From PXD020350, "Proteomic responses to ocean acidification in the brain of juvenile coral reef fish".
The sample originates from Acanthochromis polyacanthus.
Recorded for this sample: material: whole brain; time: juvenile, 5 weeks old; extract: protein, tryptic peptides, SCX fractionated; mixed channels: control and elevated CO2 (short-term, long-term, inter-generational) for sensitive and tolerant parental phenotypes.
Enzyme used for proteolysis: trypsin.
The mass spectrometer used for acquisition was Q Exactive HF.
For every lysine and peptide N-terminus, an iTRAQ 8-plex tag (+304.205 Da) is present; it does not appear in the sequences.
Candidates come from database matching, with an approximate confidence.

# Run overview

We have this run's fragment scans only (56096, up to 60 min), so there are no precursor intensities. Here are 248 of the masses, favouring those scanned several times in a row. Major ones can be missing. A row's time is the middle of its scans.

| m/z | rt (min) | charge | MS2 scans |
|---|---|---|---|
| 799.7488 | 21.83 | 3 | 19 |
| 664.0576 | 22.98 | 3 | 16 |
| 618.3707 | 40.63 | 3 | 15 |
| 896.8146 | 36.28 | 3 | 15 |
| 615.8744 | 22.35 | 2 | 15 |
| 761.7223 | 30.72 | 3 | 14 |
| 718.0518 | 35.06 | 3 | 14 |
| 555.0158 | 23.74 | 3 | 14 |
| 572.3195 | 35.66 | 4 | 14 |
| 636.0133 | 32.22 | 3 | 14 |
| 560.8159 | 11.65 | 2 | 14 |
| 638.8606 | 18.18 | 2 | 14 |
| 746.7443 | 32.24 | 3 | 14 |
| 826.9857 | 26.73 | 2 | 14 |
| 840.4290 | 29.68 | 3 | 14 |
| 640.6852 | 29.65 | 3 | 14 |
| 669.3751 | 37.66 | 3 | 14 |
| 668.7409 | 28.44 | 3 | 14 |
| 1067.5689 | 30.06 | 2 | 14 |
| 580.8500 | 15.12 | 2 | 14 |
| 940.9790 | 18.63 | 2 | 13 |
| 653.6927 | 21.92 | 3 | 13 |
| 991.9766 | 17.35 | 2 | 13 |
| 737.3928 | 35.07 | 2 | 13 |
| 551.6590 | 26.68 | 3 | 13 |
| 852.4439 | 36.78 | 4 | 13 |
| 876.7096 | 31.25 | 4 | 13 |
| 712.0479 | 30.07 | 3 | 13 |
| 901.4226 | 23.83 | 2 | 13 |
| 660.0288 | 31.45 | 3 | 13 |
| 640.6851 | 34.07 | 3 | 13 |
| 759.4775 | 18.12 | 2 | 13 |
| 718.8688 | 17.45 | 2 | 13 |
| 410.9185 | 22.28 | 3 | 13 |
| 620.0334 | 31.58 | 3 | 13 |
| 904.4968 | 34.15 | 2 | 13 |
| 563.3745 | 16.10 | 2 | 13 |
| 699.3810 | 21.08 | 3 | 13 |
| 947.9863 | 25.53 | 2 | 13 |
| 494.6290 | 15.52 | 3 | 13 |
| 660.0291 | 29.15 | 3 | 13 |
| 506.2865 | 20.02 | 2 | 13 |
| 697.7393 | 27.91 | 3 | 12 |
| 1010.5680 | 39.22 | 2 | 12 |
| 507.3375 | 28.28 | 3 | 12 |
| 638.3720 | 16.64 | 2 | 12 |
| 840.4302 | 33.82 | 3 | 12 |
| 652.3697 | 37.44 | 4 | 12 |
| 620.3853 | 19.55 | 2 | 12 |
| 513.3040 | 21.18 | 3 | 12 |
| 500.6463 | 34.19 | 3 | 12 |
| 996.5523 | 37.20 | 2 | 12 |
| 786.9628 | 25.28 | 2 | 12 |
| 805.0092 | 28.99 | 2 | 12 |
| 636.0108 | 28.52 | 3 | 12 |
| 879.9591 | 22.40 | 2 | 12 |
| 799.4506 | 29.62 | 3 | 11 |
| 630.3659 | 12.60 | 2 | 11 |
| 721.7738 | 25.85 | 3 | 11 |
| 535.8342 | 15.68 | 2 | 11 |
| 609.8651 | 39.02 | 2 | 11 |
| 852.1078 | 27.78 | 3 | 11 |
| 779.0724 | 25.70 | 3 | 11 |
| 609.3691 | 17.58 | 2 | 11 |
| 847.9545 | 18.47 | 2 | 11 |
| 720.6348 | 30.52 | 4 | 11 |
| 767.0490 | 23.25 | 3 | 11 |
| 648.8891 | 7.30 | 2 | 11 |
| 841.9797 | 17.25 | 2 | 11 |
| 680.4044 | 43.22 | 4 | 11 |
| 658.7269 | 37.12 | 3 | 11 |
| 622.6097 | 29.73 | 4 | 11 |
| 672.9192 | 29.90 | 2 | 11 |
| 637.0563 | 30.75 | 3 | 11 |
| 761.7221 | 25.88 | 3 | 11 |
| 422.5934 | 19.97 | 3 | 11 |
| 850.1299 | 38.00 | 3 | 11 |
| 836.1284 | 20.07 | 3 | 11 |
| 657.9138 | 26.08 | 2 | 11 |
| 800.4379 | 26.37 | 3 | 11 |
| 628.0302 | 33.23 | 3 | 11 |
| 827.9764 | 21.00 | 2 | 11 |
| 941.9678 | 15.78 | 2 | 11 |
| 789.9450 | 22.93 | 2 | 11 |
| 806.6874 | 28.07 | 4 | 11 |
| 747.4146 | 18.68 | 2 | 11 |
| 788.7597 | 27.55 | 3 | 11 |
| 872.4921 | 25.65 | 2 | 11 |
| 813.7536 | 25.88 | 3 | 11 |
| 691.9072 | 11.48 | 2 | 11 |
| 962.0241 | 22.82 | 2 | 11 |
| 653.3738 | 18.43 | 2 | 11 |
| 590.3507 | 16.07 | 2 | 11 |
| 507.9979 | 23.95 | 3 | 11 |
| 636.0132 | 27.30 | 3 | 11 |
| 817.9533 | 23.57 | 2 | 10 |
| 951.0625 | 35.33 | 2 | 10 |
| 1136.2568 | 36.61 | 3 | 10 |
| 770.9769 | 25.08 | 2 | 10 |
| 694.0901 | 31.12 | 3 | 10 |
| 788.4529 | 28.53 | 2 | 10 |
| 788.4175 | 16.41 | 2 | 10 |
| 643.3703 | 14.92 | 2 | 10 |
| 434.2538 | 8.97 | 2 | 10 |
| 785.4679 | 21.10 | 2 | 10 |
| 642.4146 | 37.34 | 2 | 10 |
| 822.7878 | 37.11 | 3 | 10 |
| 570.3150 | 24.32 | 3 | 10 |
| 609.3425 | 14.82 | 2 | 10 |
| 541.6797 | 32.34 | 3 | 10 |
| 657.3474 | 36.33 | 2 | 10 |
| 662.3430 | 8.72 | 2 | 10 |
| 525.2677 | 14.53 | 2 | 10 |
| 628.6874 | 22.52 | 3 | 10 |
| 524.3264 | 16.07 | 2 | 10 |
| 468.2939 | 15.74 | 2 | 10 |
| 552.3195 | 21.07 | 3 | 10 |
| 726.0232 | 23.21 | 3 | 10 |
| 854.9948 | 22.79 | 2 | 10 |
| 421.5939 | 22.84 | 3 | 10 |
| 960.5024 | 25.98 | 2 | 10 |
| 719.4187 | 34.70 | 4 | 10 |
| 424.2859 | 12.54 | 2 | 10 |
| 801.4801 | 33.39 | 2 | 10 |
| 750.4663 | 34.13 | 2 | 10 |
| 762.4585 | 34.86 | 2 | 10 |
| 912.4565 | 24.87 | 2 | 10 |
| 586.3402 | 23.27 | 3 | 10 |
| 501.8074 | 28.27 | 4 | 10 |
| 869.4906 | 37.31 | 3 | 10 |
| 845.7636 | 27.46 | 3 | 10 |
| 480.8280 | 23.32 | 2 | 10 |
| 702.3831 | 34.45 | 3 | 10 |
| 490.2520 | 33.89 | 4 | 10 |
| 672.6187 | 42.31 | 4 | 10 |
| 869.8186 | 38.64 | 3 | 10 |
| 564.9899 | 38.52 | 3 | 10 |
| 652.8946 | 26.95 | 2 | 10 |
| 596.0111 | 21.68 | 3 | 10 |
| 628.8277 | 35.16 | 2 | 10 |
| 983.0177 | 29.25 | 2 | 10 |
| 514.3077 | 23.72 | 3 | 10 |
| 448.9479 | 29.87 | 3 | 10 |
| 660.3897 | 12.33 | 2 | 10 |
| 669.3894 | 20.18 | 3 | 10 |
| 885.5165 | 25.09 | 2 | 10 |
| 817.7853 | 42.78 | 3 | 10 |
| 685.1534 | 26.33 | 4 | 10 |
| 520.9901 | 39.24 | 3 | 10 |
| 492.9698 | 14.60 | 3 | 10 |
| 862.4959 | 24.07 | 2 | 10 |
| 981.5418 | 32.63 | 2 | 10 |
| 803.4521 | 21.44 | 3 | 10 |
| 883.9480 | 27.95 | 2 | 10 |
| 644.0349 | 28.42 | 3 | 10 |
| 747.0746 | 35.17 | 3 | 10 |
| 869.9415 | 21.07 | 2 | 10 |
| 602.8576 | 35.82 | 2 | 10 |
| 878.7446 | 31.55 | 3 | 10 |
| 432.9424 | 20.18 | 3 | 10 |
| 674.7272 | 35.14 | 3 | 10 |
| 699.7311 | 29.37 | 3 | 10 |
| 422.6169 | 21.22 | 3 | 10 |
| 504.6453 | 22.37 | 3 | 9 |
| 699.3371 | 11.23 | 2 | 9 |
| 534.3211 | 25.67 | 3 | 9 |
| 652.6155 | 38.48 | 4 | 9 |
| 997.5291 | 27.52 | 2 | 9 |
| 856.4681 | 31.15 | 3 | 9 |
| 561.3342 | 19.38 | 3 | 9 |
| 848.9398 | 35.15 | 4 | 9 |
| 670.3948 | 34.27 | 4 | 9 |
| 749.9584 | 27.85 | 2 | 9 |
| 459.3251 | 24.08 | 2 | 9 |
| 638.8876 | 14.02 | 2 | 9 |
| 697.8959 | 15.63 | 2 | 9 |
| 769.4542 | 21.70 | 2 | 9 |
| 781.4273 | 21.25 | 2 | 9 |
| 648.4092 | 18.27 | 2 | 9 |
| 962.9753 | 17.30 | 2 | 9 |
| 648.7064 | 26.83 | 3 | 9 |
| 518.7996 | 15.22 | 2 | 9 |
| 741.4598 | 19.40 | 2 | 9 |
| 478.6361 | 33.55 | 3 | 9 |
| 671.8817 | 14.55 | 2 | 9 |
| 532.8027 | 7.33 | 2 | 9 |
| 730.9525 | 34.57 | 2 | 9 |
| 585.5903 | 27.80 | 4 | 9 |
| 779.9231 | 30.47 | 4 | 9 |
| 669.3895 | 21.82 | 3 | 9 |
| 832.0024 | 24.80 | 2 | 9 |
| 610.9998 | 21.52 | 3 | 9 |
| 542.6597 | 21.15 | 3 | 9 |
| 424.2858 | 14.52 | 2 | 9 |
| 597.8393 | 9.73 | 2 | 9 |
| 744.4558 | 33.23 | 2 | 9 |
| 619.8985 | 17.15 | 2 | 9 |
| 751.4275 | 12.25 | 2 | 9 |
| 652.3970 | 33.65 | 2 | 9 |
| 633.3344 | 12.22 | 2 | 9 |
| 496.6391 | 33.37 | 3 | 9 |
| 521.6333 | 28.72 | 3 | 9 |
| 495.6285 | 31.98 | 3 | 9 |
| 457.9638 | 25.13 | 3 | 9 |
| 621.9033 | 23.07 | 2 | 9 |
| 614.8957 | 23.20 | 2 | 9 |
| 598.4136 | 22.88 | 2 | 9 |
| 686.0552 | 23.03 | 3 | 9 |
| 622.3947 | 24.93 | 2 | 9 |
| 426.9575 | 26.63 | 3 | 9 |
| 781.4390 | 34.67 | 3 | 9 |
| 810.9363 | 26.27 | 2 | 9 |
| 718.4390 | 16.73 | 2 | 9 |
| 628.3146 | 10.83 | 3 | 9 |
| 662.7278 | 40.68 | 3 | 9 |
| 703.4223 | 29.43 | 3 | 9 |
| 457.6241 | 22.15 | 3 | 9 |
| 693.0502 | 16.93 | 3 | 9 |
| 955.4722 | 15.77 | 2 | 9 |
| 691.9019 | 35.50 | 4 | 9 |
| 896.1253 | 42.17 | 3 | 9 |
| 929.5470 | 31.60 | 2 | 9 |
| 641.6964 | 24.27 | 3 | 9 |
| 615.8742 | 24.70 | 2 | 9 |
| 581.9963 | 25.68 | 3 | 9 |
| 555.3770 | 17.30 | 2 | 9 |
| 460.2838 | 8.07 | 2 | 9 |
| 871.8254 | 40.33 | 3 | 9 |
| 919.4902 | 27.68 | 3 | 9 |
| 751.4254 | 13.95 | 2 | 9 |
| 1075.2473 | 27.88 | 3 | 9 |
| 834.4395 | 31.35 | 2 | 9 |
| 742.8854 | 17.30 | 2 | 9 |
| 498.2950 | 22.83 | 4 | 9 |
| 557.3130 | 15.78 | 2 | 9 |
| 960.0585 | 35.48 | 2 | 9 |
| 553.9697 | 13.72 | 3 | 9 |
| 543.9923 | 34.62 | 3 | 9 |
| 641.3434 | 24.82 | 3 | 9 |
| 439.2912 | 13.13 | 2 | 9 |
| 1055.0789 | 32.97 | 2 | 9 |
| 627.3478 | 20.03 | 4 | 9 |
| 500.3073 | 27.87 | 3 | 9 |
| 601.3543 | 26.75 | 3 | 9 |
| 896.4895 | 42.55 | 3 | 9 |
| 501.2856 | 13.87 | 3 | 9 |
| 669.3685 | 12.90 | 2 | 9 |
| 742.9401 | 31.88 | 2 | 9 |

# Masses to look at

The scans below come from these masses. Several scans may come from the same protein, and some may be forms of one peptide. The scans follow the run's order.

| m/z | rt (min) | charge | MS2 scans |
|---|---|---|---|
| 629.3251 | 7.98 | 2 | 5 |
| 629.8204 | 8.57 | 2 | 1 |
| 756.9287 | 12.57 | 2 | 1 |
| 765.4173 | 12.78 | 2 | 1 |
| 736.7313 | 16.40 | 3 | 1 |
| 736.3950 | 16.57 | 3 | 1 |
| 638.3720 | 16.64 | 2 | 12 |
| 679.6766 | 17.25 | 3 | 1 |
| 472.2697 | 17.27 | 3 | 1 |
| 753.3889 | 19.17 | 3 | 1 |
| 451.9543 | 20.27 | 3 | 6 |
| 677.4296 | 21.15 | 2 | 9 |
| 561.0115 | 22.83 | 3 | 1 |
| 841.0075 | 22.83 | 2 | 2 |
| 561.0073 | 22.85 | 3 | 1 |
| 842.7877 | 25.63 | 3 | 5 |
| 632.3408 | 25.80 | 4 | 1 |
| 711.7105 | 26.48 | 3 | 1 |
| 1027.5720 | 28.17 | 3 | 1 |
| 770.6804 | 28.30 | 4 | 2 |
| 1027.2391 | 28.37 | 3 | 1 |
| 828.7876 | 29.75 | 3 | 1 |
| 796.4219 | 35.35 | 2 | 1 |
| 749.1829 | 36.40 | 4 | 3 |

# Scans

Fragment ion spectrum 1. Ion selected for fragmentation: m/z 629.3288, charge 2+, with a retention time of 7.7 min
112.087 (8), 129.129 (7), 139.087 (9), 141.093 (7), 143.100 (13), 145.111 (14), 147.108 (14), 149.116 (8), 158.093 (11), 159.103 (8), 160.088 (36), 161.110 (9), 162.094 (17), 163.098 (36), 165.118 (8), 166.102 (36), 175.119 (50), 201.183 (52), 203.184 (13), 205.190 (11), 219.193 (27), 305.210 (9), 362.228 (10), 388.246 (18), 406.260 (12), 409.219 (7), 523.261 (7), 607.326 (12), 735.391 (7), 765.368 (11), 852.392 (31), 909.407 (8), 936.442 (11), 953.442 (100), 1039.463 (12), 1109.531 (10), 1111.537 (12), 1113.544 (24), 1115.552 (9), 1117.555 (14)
Best hit: TSNQNSFR (confidence 99%)
Peak labels: 112.09 (immonium R-NH3); 158.09 (y1-NH3); 175.12 (y1); 305.21 (whole tag); 406.26 (b1); 409.22 (y3); 523.26 (y4); 735.39 (b4); 765.37 (y6); 852.39 (y7)

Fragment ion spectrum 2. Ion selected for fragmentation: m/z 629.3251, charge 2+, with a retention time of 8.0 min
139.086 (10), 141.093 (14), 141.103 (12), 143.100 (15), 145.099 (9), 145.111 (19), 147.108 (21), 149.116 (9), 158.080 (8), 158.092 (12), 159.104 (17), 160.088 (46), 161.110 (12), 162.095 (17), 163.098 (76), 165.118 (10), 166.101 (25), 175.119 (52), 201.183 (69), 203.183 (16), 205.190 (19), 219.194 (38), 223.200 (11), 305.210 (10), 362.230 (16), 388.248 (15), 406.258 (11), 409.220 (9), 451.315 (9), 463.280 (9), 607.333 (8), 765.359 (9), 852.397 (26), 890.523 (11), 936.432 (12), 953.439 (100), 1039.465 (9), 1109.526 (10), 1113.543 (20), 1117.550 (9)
The same precursor as scan 1 and at about the same time. The peaks in common include that scan's b1, y1, y3, y6 and y7.
Best hit: TSNQNSFR (confidence 99%)
Peak labels: 158.09 (y1-NH3); 175.12 (y1); 305.21 (whole tag); 406.26 (b1); 409.22 (y3); 607.33 (b3); 765.36 (y6); 852.40 (y7)

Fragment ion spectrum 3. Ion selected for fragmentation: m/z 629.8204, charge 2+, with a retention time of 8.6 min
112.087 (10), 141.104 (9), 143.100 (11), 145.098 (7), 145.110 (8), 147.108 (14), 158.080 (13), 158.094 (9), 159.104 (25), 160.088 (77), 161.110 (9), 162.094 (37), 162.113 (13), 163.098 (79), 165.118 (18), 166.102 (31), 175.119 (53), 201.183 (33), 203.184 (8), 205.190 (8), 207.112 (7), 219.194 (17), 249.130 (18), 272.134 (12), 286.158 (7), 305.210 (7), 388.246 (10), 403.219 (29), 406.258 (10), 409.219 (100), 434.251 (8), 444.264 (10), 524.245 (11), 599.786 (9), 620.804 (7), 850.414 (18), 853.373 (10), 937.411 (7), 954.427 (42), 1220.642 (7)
Compared with scan 1, this peptide measures about 0.98 Da heavier. The peaks in common include scan 1's b1, y1 and y3. Shifted by that mass: that scan's y4 to 524.25, y7 to 853.37.
Best hit: TSNQN(+0.98)SFR (confidence 98%)
Peak labels: 112.09 (immonium R-NH3); 158.09 (y1-NH3); 175.12 (y1); 305.21 (whole tag); 406.26 (b1); 409.22 (y3); 524.25 (y4); 620.80 (precursor-H2O^2); 850.41 (b5); 853.37 (y7)

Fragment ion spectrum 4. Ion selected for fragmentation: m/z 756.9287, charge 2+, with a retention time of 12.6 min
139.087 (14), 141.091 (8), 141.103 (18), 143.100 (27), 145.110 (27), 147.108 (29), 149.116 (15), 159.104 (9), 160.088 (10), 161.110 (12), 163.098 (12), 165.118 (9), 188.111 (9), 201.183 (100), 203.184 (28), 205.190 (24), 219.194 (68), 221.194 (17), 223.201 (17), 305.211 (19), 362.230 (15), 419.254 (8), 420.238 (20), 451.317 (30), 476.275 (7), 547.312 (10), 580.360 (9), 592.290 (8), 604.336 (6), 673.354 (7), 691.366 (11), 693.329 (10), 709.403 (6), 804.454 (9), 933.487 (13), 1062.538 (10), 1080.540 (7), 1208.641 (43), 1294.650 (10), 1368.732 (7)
Best hit: GGGAGSLEEK (confidence 99%)
Peak labels: 305.21 (whole tag); 362.23 (b1); 419.25 (b2); 451.32 (y1); 476.28 (b3); 547.31 (b4); 580.36 (y2); 604.34 (b5); 673.35 (b6-H2O); 691.37 (b6); 709.40 (y3); 804.45 (b7); 933.49 (b8); 1062.54 (b9)

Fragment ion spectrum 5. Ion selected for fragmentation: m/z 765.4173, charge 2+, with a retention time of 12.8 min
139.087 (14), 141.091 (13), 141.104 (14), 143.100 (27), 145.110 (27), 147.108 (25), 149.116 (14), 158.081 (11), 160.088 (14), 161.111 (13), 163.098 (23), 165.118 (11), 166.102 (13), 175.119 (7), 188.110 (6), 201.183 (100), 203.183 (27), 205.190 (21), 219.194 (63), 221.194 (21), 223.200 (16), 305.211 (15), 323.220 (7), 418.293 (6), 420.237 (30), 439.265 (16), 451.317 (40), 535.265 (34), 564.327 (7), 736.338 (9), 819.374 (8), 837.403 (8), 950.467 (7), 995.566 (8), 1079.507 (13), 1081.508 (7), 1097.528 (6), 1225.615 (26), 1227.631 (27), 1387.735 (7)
Best hit: DDSNTLEK (confidence 99%)
Peak labels: 305.21 (whole tag); 420.24 (b1); 451.32 (y1); 535.27 (b2); 736.34 (b4); 819.37 (b5-H2O); 950.47 (b6); 995.57 (y6); 1079.51 (b7)

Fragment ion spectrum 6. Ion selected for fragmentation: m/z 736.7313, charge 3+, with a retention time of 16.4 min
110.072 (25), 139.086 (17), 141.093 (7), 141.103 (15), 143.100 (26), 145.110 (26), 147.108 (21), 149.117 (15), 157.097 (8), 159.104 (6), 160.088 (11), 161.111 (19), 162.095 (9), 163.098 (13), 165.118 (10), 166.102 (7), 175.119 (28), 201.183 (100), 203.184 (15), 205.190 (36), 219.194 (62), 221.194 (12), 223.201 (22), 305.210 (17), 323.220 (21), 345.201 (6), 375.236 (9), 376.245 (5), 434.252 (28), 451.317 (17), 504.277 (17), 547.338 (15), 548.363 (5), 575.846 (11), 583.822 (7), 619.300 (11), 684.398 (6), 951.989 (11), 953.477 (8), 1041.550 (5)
Best hit: EIHELDKDDESLR at M+1 (confidence 99%)
Peak labels: 110.07 (immonium H); 175.12 (y1); 305.21 (whole tag); 375.24 (y3); 434.25 (b1); 504.28 (y4); 547.34 (b2); 583.82 (y7^2); 619.30 (y5); 684.40 (b3); 951.99 (b11-NH3^2); 1041.55 (b6)

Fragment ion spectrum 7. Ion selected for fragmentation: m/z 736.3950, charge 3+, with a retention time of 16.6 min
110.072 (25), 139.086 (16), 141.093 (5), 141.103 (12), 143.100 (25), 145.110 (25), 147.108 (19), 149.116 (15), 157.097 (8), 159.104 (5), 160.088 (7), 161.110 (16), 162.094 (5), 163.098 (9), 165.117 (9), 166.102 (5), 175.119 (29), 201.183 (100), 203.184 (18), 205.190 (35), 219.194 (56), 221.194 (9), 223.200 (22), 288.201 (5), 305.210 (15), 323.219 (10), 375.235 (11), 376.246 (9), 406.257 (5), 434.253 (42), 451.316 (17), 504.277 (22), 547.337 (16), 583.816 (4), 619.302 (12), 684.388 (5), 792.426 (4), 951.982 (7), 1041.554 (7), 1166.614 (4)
Best hit: EIHELDKDDESLR (confidence 99%)
Peak labels: 110.07 (immonium H); 175.12 (y1); 288.20 (y2); 305.21 (whole tag); 375.24 (y3); 406.26 (a1); 434.25 (b1); 504.28 (y4); 547.34 (b2); 583.82 (y7^2); 619.30 (y5); 684.39 (b3); 951.98 (b11-NH3^2); 1041.55 (b6); 1166.61 (y7)

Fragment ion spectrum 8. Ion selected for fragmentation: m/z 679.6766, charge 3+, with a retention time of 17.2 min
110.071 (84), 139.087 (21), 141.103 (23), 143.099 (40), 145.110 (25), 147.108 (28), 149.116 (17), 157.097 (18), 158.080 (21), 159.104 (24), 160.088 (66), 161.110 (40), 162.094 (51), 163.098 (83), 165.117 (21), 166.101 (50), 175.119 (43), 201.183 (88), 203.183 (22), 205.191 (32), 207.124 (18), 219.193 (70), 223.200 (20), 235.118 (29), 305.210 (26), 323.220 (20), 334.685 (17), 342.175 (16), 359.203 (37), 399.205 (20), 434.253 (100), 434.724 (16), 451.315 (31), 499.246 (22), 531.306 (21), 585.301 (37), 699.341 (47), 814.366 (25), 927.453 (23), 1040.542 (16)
Best hit: EPHEAEILDNPEPSR (confidence 99%)
Peak labels: 110.07 (immonium H); 175.12 (y1); 305.21 (whole tag); 334.69 (b3^2); 342.18 (y3-NH3); 359.20 (y3); 399.21 (b4^2); 434.25 (b1); 434.72 (b5^2); 499.25 (b6^2); 531.31 (b2); 585.30 (y5); 699.34 (y6); 814.37 (y7); 927.45 (y8); 1040.54 (y9)

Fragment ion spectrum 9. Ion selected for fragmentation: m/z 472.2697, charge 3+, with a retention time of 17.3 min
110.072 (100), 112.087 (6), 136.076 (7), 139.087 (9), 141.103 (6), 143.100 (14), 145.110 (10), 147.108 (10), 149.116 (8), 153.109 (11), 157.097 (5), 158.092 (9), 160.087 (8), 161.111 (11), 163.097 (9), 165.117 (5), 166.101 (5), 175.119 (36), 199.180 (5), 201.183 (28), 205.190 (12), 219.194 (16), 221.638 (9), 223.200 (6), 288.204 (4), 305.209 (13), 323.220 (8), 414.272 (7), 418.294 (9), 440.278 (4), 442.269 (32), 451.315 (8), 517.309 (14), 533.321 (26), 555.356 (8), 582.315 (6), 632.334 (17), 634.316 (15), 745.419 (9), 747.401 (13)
Best hit: IDHLDTQIR (confidence 99%)
Peak labels: 110.07 (immonium H); 112.09 (immonium R-NH3); 158.09 (y1-NH3); 175.12 (y1); 288.20 (y2); 418.29 (b1); 517.31 (y4); 533.32 (b2); 632.33 (y5); 745.42 (y6)

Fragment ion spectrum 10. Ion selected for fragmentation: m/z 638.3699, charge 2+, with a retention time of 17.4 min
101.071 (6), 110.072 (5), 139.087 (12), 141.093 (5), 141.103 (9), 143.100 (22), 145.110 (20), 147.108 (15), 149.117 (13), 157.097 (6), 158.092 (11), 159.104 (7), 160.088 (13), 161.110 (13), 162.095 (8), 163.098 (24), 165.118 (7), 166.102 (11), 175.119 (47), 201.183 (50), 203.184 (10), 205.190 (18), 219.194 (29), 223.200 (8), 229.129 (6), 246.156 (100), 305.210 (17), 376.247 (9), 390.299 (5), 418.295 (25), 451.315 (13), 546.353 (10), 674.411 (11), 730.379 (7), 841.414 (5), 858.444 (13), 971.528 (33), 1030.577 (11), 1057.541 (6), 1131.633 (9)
Best hit: LQQIQDAR (confidence 99%)
Peak labels: 101.07 (immonium Q); 158.09 (y1-NH3); 175.12 (y1); 229.13 (y2-NH3); 246.16 (y2); 305.21 (whole tag); 390.30 (a1); 418.30 (b1); 546.35 (b2); 674.41 (b3); 730.38 (y6); 841.41 (y7-NH3); 858.44 (y7); 1030.58 (b6)

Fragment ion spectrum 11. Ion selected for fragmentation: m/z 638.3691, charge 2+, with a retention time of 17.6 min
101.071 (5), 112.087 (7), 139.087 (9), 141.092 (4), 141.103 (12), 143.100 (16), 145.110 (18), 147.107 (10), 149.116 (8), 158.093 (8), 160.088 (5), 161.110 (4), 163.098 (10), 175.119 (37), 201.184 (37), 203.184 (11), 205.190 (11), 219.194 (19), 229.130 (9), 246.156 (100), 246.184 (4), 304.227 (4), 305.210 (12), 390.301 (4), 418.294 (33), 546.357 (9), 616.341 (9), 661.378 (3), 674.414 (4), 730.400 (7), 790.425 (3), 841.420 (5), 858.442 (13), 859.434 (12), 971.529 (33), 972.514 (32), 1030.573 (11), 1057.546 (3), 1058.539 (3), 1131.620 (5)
The same precursor as scan 10 and at about the same time. Recurring here: that scan's b1, b2, b3, b6, y1, y2 and y7.
Best hit: LQQIQDAR (confidence 98%)
Peak labels: 101.07 (immonium Q); 112.09 (immonium R-NH3); 158.09 (y1-NH3); 175.12 (y1); 229.13 (y2-NH3); 246.16 (y2); 305.21 (whole tag); 390.30 (a1); 418.29 (b1); 546.36 (b2); 674.41 (b3); 841.42 (y7-NH3); 858.44 (y7); 1030.57 (b6)

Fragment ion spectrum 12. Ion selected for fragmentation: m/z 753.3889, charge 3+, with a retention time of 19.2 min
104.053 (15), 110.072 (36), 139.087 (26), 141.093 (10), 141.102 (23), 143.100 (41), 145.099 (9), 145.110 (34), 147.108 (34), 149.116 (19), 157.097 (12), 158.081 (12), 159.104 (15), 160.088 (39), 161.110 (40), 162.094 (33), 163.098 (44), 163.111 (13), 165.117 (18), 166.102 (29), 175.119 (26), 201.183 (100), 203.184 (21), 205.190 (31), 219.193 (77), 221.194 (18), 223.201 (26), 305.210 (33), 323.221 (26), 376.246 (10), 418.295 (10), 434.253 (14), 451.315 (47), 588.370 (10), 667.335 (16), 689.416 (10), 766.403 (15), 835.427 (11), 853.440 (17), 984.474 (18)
Best hit: SSGMVSMPMTANATHK (confidence 90%)
Peak labels: 104.05 (immonium M); 110.07 (immonium H); 305.21 (whole tag); 451.32 (y1); 588.37 (y2); 667.34 (b4); 689.42 (y3); 766.40 (b5); 835.43 (b6-H2O); 853.44 (b6); 984.47 (b7)

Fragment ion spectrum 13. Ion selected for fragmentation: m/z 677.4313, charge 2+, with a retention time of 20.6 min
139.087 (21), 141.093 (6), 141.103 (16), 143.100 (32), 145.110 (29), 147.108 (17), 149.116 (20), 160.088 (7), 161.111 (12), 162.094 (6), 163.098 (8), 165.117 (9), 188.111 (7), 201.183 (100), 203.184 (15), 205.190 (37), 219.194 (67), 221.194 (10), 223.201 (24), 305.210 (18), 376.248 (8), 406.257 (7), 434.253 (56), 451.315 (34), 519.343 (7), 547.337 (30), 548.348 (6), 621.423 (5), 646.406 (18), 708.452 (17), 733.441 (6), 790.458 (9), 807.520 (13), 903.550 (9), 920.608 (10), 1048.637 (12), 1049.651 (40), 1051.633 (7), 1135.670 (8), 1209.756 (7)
Best hit: EIVSGLK (confidence 99%)
Peak labels: 305.21 (whole tag); 406.26 (a1); 434.25 (b1); 451.32 (y1); 519.34 (a2); 547.34 (b2); 621.42 (y3); 646.41 (b3); 708.45 (y4); 733.44 (b4); 790.46 (b5); 807.52 (y5); 903.55 (b6); 920.61 (y6)

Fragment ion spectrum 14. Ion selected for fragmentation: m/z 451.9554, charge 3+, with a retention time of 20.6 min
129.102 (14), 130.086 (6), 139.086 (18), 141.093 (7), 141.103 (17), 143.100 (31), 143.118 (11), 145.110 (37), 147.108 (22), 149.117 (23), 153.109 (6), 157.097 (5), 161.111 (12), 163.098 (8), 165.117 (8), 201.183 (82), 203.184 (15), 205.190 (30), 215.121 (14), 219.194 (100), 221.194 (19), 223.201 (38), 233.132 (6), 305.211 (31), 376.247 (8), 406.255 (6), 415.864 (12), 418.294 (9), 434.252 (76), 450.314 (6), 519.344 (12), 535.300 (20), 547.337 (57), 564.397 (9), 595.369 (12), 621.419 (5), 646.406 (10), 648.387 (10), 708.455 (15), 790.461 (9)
Same neutral mass as scan 13, in a different charge state and at about the same time. Recurring here: that scan's b1, b2, b3, b5, y3 and y4.
Best hit: EIVSGLK (confidence 98%)
Peak labels: 305.21 (whole tag); 406.26 (a1); 434.25 (b1); 519.34 (a2); 547.34 (b2); 564.40 (y2); 621.42 (y3); 646.41 (b3); 708.46 (y4); 790.46 (b5)

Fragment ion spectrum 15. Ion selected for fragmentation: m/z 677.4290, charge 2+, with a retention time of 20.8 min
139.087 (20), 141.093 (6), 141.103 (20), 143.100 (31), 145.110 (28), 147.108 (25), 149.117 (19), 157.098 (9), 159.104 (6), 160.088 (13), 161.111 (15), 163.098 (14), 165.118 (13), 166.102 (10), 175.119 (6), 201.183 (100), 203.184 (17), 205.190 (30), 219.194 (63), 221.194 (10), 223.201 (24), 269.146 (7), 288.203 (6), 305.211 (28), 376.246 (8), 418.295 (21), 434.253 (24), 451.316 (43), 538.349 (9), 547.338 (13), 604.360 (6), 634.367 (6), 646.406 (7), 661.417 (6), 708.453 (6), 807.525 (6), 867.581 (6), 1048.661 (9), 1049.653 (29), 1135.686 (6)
The same neutral mass as scan 14, at another charge and at about the same time. The peaks in common include that scan's b1, b2, b3 and y4.
Best hit: EIVSGLK (confidence 90%)
Peak labels: 305.21 (whole tag); 434.25 (b1); 451.32 (y1); 547.34 (b2); 646.41 (b3); 708.45 (y4); 807.53 (y5)

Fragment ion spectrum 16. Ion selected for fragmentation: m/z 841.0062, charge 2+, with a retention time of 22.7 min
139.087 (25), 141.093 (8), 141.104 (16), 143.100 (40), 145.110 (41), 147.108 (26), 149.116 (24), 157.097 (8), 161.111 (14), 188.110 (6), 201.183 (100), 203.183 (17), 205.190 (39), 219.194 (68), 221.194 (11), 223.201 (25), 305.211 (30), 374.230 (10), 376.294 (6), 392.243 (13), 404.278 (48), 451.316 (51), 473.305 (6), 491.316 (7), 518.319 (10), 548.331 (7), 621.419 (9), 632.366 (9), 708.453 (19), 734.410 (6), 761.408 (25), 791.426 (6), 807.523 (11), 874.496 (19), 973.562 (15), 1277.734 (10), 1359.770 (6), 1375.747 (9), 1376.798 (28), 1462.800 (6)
Relative to scan 13, the neutral mass is about 327.15 Da heavier. Shared peaks include that scan's y1, y3, y4 and y5. Moved by the same mass: that scan's b1 to 761.41 (b4 here), b2 to 874.50 (b5 here), b3 to 973.56 (b6 here).
Best hit: VNNEIVSGLK (confidence 99%)
Peak labels: 305.21 (whole tag); 404.28 (b1); 451.32 (y1); 518.32 (b2); 621.42 (y3); 632.37 (b3); 708.45 (y4); 761.41 (b4); 807.52 (y5); 874.50 (b5); 973.56 (b6); 1277.73 (y9)

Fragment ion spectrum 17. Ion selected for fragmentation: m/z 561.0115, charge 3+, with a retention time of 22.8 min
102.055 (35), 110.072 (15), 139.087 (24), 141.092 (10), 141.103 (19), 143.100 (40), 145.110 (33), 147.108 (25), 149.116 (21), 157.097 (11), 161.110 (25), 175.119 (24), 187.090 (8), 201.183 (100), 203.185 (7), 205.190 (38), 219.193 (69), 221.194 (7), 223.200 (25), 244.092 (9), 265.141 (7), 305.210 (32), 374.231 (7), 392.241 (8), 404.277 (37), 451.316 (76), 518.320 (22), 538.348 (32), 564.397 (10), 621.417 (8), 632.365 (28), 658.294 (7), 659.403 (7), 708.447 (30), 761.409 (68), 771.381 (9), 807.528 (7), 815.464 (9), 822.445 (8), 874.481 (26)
The same neutral mass as scan 16, at another charge and at about the same time. Shared peaks include scan 16's b2, b3, b4, b5, y1, y3, y4 and y5.
Best hit: VNNEIVSGLK (confidence 90%)
Peak labels: 102.06 (immonium E); 305.21 (whole tag); 404.28 (b1); 451.32 (y1); 518.32 (b2); 564.40 (y2); 621.42 (y3); 632.37 (b3); 708.45 (y4); 761.41 (b4); 807.53 (y5); 874.48 (b5)

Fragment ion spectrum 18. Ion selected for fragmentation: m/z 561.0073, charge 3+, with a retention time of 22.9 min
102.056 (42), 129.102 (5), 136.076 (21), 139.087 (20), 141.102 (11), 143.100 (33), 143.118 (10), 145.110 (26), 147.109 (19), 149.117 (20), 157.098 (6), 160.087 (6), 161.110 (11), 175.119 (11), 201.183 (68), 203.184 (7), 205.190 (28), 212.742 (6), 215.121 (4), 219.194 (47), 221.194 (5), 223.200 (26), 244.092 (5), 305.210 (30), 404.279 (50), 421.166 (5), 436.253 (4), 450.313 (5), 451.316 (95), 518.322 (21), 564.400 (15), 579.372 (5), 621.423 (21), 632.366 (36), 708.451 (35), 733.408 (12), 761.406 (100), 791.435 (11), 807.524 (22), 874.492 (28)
The same neutral mass as scan 16, at another charge and at about the same time. Shared peaks include scan 16's b2, b3, b4, b5, y1, y3, y4 and y5.
Best hit: VNNEIVSGLK (confidence 99%)
Peak labels: 102.06 (immonium E); 244.09 (NE internal); 305.21 (whole tag); 404.28 (b1); 451.32 (y1); 518.32 (b2); 564.40 (y2); 621.42 (y3); 632.37 (b3); 708.45 (y4); 733.41 (a4); 761.41 (b4); 807.52 (y5); 874.49 (b5)

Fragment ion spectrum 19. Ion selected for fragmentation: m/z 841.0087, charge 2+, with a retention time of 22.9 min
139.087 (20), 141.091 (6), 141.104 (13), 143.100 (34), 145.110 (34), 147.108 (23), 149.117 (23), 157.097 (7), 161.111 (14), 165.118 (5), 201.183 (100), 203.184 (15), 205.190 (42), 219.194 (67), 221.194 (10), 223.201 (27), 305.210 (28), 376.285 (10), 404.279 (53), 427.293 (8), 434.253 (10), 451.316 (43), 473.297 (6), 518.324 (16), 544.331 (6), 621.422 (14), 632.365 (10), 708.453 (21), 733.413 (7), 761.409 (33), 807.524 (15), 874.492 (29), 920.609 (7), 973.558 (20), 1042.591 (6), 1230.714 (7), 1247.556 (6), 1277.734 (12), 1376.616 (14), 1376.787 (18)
The same neutral mass as scan 18, in a different charge state and at about the same time. Shared peaks include scan 18's b2, b3, b4, b5, y1, y3, y4 and y5.
Best hit: VNNEIVSGLK (confidence 99%)
Peak labels: 305.21 (whole tag); 376.29 (a1); 404.28 (b1); 451.32 (y1); 518.32 (b2); 621.42 (y3); 632.37 (b3); 708.45 (y4); 733.41 (a4); 761.41 (b4); 807.52 (y5); 874.49 (b5); 920.61 (y6); 973.56 (b6); 1042.59 (b7-H2O); 1277.73 (y9)

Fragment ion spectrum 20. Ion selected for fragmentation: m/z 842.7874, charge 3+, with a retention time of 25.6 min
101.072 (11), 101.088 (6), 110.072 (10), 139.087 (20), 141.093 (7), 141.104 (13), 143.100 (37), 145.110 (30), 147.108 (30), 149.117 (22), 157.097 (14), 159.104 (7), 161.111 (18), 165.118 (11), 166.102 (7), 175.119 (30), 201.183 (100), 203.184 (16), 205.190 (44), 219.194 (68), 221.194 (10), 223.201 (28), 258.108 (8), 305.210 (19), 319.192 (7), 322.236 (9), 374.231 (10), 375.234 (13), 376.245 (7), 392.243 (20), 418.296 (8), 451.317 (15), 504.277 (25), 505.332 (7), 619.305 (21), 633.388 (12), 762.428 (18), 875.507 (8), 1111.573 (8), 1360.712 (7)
Best hit: SLQEIQELDKDDESLR (confidence 99%)
Peak labels: 101.07 (immonium Q); 175.12 (y1); 305.21 (whole tag); 375.23 (y3); 392.24 (b1); 504.28 (y4); 505.33 (b2); 619.31 (y5); 633.39 (b3); 762.43 (b4); 875.51 (b5); 1111.57 (b14-NH3^2); 1360.71 (b9)

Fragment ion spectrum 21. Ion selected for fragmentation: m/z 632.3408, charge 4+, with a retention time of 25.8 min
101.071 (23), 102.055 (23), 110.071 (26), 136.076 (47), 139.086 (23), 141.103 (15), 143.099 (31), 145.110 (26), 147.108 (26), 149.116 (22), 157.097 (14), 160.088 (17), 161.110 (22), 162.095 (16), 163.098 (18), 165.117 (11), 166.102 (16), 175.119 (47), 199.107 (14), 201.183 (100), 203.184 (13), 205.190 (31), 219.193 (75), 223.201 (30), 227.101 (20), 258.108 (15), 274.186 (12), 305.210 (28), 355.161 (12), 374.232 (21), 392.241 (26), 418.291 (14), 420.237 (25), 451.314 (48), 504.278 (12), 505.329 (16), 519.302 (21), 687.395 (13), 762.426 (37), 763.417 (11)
The same neutral mass as scan 20, in a different charge state and at about the same time. Shared peaks include scan 20's b1, b2, b4, y1 and y4.
Best hit: SLQEIQELDKDDESLR (confidence 90%)
Peak labels: 101.07 (immonium Q); 102.06 (immonium E); 175.12 (y1); 305.21 (whole tag); 392.24 (b1); 504.28 (y4); 505.33 (b2); 762.43 (b4)

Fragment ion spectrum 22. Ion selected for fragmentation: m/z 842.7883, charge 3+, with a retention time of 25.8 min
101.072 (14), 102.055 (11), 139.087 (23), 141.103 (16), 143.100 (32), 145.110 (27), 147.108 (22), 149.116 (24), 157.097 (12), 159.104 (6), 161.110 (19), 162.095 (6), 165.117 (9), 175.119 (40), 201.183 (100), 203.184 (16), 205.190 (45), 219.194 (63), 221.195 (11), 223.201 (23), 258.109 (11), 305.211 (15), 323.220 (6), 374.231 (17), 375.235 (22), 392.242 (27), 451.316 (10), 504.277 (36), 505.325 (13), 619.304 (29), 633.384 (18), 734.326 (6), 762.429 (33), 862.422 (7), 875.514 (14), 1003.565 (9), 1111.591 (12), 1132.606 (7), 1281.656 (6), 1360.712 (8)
Same precursor as scan 20 and at about the same time. Shared peaks include that scan's b3, b4, b5, b9, y1, y3, y4 and y5.
Best hit: SLQEIQELDKDDESLR (confidence 99%)
Peak labels: 101.07 (immonium Q); 102.06 (immonium E); 175.12 (y1); 305.21 (whole tag); 375.24 (y3); 392.24 (b1); 504.28 (y4); 505.33 (b2); 619.30 (y5); 633.38 (b3); 734.33 (y6); 762.43 (b4); 875.51 (b5); 1003.57 (b6); 1132.61 (b7); 1281.66 (y8); 1360.71 (b9)

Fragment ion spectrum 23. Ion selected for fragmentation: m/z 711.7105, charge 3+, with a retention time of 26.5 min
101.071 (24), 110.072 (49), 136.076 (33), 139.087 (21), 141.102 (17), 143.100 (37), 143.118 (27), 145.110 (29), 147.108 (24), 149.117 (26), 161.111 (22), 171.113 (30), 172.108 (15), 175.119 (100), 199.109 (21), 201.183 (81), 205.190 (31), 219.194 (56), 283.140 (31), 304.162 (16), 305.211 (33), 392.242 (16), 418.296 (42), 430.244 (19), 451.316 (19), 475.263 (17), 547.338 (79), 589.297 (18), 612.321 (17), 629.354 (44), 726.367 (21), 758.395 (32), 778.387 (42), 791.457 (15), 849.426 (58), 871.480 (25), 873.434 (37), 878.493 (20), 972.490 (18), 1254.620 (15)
Best hit: LEPFSPGQVFNHTQAR at M+1 (confidence 99%)
Peak labels: 101.07 (immonium Q); 110.07 (immonium H); 175.12 (y1); 283.14 (PGQ internal); 305.21 (whole tag); 418.30 (b1); 475.26 (y4); 547.34 (b2); 612.32 (y5); 726.37 (y6); 791.46 (b4); 873.43 (y7); 878.49 (b5); 972.49 (y8); 1254.62 (y11)

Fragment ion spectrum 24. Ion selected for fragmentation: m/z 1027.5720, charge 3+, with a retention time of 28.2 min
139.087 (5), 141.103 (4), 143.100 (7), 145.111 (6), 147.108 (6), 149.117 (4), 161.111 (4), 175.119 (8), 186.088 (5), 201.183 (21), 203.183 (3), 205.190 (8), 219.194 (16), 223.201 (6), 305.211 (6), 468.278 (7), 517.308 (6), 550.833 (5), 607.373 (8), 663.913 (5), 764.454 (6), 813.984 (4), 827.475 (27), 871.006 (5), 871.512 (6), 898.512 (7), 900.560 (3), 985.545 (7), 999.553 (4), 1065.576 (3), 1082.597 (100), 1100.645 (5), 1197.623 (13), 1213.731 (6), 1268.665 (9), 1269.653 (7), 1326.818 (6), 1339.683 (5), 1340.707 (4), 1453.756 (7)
Best hit: YKEALLGSGVNAADPSAPNVQLTR at M+1 (confidence 99%)
Peak labels: 175.12 (y1); 186.09 (NA internal); 305.21 (whole tag); 468.28 (b1); 517.31 (y4); 550.83 (b4^2); 607.37 (b5^2); 663.91 (b6^2); 764.45 (b9^2); 813.98 (b10^2); 827.48 (y7); 871.01 (b11^2); 871.51 (b11^2 M+1); 898.51 (y8); 900.56 (b2); 985.55 (y9); 999.55 (b14^2); 1065.58 (y10-NH3); 1082.60 (y10); 1100.65 (b4); 1197.62 (y11); 1213.73 (b5); 1268.67 (y12); 1326.82 (b6); 1339.68 (y13); 1453.76 (y14)

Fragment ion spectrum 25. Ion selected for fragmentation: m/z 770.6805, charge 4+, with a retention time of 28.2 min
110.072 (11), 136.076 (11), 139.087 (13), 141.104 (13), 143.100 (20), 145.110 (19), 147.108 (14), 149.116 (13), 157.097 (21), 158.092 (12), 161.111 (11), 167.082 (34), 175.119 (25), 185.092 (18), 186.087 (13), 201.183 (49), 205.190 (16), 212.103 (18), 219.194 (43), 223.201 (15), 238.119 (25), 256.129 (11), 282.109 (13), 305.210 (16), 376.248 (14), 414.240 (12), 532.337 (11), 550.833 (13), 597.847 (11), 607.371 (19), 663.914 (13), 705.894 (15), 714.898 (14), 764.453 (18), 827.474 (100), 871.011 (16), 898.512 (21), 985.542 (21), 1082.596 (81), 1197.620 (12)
Best hit: YKEALLGSGVNAADPSAPNVQLTR (confidence 90%)
Peak labels: 136.08 (immonium Y); 157.10 (GV internal); 158.09 (y1-NH3); 167.08 (PS-H2O internal); 175.12 (y1); 185.09 (PS internal); 186.09 (NA internal); 212.10 (PN internal); 238.12 (PSA-H2O internal); 256.13 (PSA internal); 414.24 (y7^2); 550.83 (b4^2); 607.37 (b5^2); 663.91 (b6^2); 764.45 (b9^2); 827.47 (y7); 871.01 (b11^2); 898.51 (y8); 985.54 (y9); 1082.60 (y10); 1197.62 (y11)

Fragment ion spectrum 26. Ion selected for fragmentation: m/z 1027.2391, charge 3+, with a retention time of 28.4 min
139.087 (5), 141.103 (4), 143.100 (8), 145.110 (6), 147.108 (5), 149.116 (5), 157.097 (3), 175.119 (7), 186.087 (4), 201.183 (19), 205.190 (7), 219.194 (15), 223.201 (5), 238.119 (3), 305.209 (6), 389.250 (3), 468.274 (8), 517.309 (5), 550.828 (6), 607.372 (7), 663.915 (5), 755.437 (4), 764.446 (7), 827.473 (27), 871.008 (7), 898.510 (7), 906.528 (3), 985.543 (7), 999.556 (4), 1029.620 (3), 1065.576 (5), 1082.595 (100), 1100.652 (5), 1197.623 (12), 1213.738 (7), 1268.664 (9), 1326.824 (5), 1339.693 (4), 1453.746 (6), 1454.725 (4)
The same neutral mass as scan 25, in a different charge state and at about the same time. Shared peaks include scan 25's b9^2, b11^2, y1, y7, y8, y9, y10 and y11.
Best hit: YKEALLGSGVNAADPSAPNVQLTR (confidence 99%)
Peak labels: 157.10 (GV internal); 175.12 (y1); 186.09 (NA internal); 389.25 (y3); 468.27 (b1); 517.31 (y4); 550.83 (b4^2); 607.37 (b5^2); 663.92 (b6^2); 764.45 (b9^2); 827.47 (y7); 871.01 (b11^2); 898.51 (y8); 906.53 (b12^2); 985.54 (y9); 999.56 (b14^2); 1029.62 (b3); 1065.58 (y10-NH3); 1082.60 (y10); 1100.65 (b4); 1197.62 (y11); 1213.74 (b5); 1268.66 (y12); 1326.82 (b6); 1339.69 (y13); 1453.75 (y14)

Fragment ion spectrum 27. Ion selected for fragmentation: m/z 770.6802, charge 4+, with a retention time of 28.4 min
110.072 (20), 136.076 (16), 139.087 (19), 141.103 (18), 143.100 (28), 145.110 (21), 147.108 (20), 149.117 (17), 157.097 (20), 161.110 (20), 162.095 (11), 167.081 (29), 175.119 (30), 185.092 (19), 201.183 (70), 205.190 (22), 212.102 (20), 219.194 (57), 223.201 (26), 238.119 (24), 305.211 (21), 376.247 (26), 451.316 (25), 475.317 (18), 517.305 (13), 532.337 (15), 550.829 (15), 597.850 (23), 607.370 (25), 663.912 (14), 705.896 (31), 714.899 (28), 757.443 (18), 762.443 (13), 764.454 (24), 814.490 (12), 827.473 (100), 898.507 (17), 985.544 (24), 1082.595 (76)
The same precursor as scan 25 and at about the same time. The peaks in common include that scan's b5^2, b6^2, b9^2, y1, y7, y8, y9 and y10.
Best hit: YKEALLGSGVNAADPSAPNVQLTR (confidence 90%)
Peak labels: 136.08 (immonium Y); 175.12 (y1); 305.21 (whole tag); 517.31 (y4); 550.83 (b4^2); 607.37 (b5^2); 663.91 (b6^2); 764.45 (b9^2); 827.47 (y7); 898.51 (y8); 985.54 (y9); 1082.60 (y10)

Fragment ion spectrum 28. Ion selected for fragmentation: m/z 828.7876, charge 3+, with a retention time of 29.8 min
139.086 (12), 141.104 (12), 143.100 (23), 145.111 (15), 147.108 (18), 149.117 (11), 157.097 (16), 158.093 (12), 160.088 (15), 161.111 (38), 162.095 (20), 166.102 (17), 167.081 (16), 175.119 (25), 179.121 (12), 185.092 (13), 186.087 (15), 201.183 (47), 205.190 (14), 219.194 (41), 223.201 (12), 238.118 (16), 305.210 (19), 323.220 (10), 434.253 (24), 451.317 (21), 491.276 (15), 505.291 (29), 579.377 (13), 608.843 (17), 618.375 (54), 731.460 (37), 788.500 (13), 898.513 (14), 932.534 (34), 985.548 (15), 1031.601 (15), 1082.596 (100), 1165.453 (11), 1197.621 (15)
Against scan 27, this peptide measures about 595.35 Da lighter. Recurring here: scan 27's y1, y8, y9 and y10.
Best hit: EALLGSGVNAADPSAPNVQLTR (confidence 90%)
Peak labels: 157.10 (GV internal); 158.09 (y1-NH3); 167.08 (PS-H2O internal); 175.12 (y1); 185.09 (PS internal); 186.09 (NA internal); 305.21 (whole tag); 434.25 (b1); 505.29 (b2); 618.38 (b3); 731.46 (b4); 898.51 (y8); 932.53 (b7); 985.55 (y9); 1031.60 (b8); 1082.60 (y10); 1197.62 (y11)

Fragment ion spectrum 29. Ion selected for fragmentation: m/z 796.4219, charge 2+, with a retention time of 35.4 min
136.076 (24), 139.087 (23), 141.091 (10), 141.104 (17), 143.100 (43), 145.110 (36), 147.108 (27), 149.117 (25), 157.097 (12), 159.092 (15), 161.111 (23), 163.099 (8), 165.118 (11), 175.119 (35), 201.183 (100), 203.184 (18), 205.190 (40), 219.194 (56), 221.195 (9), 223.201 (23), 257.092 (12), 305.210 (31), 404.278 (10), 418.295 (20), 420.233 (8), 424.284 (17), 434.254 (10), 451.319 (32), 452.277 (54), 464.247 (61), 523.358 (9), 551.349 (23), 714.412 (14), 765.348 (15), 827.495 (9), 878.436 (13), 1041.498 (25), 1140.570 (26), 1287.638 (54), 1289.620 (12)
Best hit: FVYIWDTTSR (confidence 99%)
Peak labels: 136.08 (immonium Y); 159.09 (immonium W); 175.12 (y1); 305.21 (whole tag); 424.28 (a1); 452.28 (b1); 464.25 (y4); 523.36 (a2); 551.35 (b2); 714.41 (b3); 765.35 (y6); 827.50 (b4); 878.44 (y7); 1041.50 (y8); 1140.57 (y9)

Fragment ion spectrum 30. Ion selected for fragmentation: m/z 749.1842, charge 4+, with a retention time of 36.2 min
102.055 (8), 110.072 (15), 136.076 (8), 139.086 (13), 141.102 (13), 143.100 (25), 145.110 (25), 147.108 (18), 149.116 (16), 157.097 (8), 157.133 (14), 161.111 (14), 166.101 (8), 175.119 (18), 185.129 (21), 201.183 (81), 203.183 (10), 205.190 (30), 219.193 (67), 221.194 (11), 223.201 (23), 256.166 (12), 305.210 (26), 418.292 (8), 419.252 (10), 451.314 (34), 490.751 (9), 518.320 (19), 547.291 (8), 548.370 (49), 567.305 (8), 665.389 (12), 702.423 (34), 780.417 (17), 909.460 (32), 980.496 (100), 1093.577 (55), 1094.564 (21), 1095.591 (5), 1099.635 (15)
Best hit: NVFDEAILAALEPPDNKPK (confidence 99%)
Peak labels: 102.06 (immonium E); 256.17 (LAA internal); 305.21 (whole tag); 419.25 (b1); 451.31 (y1); 518.32 (b2); 548.37 (y2); 665.39 (b3); 702.42 (y7^2); 780.42 (b4); 909.46 (b5); 980.50 (b6); 1093.58 (b7)

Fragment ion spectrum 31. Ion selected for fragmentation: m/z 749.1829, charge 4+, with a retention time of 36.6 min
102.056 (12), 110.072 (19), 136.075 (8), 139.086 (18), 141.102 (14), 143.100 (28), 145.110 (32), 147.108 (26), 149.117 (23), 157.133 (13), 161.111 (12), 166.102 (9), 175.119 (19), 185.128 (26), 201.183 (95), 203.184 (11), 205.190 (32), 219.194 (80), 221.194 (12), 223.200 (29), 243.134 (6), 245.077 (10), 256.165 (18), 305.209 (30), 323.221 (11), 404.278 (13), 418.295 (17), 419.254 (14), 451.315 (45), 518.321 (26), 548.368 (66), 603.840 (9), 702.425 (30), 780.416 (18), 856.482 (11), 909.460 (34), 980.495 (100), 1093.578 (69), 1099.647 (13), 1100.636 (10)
Same precursor as scan 30 and at about the same time. Recurring here: that scan's b2, b4, b5, b6, b7, y1, y2 and y7^2.
Best hit: NVFDEAILAALEPPDNKPK (confidence 99%)
Peak labels: 102.06 (immonium E); 256.17 (LAA internal); 305.21 (whole tag); 419.25 (b1); 451.32 (y1); 518.32 (b2); 548.37 (y2); 702.43 (y7^2); 780.42 (b4); 856.48 (PPDNK internal); 909.46 (b5); 980.50 (b6); 1093.58 (b7)

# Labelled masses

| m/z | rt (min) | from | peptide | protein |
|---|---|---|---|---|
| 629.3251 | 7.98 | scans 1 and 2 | TSNQNSFR | Bri3 binding protein (A0A3Q1H102) |
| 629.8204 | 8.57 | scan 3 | TSNQN(+0.98)SFR | Bri3 binding protein (A0A3Q1H102) |
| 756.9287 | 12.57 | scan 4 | GGGAGSLEEK | Bri3 binding protein (A0A3Q1H102) |
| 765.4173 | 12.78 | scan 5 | DDSNTLEK | Cell division control protein 42 homolog (A0A3Q1FKK9) |
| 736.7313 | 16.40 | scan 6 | EIHELDKDDESLR at M+1 | ARHGDIA |
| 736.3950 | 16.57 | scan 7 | EIHELDKDDESLR | ARHGDIA |
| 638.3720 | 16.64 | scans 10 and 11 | LQQIQDAR | Protein rogdi homolog (A0A3Q1GQU3) |
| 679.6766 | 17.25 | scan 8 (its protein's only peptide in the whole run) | EPHEAEILDNPEPSR | Uncharacterized LOC110968506 (A0A3Q1G902) (rests on one peptide) |
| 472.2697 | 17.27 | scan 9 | IDHLDTQIR | Bri3 binding protein (A0A3Q1H102) |
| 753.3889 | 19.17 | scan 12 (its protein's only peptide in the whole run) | SSGMVSMPMTANATHK | Trafficking protein particle complex subunit 10 (A0A3Q1F0T6) (rests on one peptide) |
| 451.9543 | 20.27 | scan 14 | EIVSGLK | ARHGDIA |
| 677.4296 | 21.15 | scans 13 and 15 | EIVSGLK | ARHGDIA |
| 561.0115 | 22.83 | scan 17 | VNNEIVSGLK | ARHGDIA |
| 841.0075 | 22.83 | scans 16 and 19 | VNNEIVSGLK | ARHGDIA |
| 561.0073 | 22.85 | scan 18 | VNNEIVSGLK | ARHGDIA |
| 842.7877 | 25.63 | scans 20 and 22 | SLQEIQELDKDDESLR | a variant or close relative of ARHGDIA |
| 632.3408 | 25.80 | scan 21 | SLQEIQELDKDDESLR | a variant or close relative of ARHGDIA |
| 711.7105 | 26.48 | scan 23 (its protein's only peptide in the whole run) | LEPFSPGQVFNHTQAR at M+1 | Trafficking protein particle complex subunit 10 (A0A3Q1F0T6) (rests on one peptide) |
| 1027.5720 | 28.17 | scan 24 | YKEALLGSGVNAADPSAPNVQLTR at M+1 | ARHGDIA |
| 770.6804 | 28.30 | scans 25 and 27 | YKEALLGSGVNAADPSAPNVQLTR | ARHGDIA |
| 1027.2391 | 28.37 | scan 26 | YKEALLGSGVNAADPSAPNVQLTR | ARHGDIA |
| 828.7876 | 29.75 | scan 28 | EALLGSGVNAADPSAPNVQLTR | ARHGDIA |
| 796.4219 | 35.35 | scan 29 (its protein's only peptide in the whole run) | FVYIWDTTSR | U5 small nuclear ribonucleoprotein 40 kDa protein (A0A3Q1H0D0) (rests on one peptide) |
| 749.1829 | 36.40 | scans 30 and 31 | NVFDEAILAALEPPDNKPK | Cell division control protein 42 homolog (A0A3Q1FKK9) |

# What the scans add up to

- Scans 1, 2, 3, 4 and 9: 3 peptides of Bri3 binding protein (A0A3Q1H102). These scans cover residues 28-35 and 196-214 of its 233 residues.
- Scans 5, 30 and 31: 2 peptides of Cell division control protein 42 homolog (A0A3Q1FKK9). These scans cover residues 121-128 and 167-185 of its 191 residues.
- Scans 6, 7, 13, 14, 15, 16, 17, 18, 19, 20, 21, 22, 24, 25, 26, 27 and 28: 6 peptides of Rho GDP-dissociation inhibitor 1 (ARHGDIA, A0A3Q1EYY4) or of its close relatives.
- Scans 12 and 23: 2 peptides of Trafficking protein particle complex subunit 10 (A0A3Q1F0T6). These scans cover residues 1131-1146 and 1231-1246 of its 1264 residues.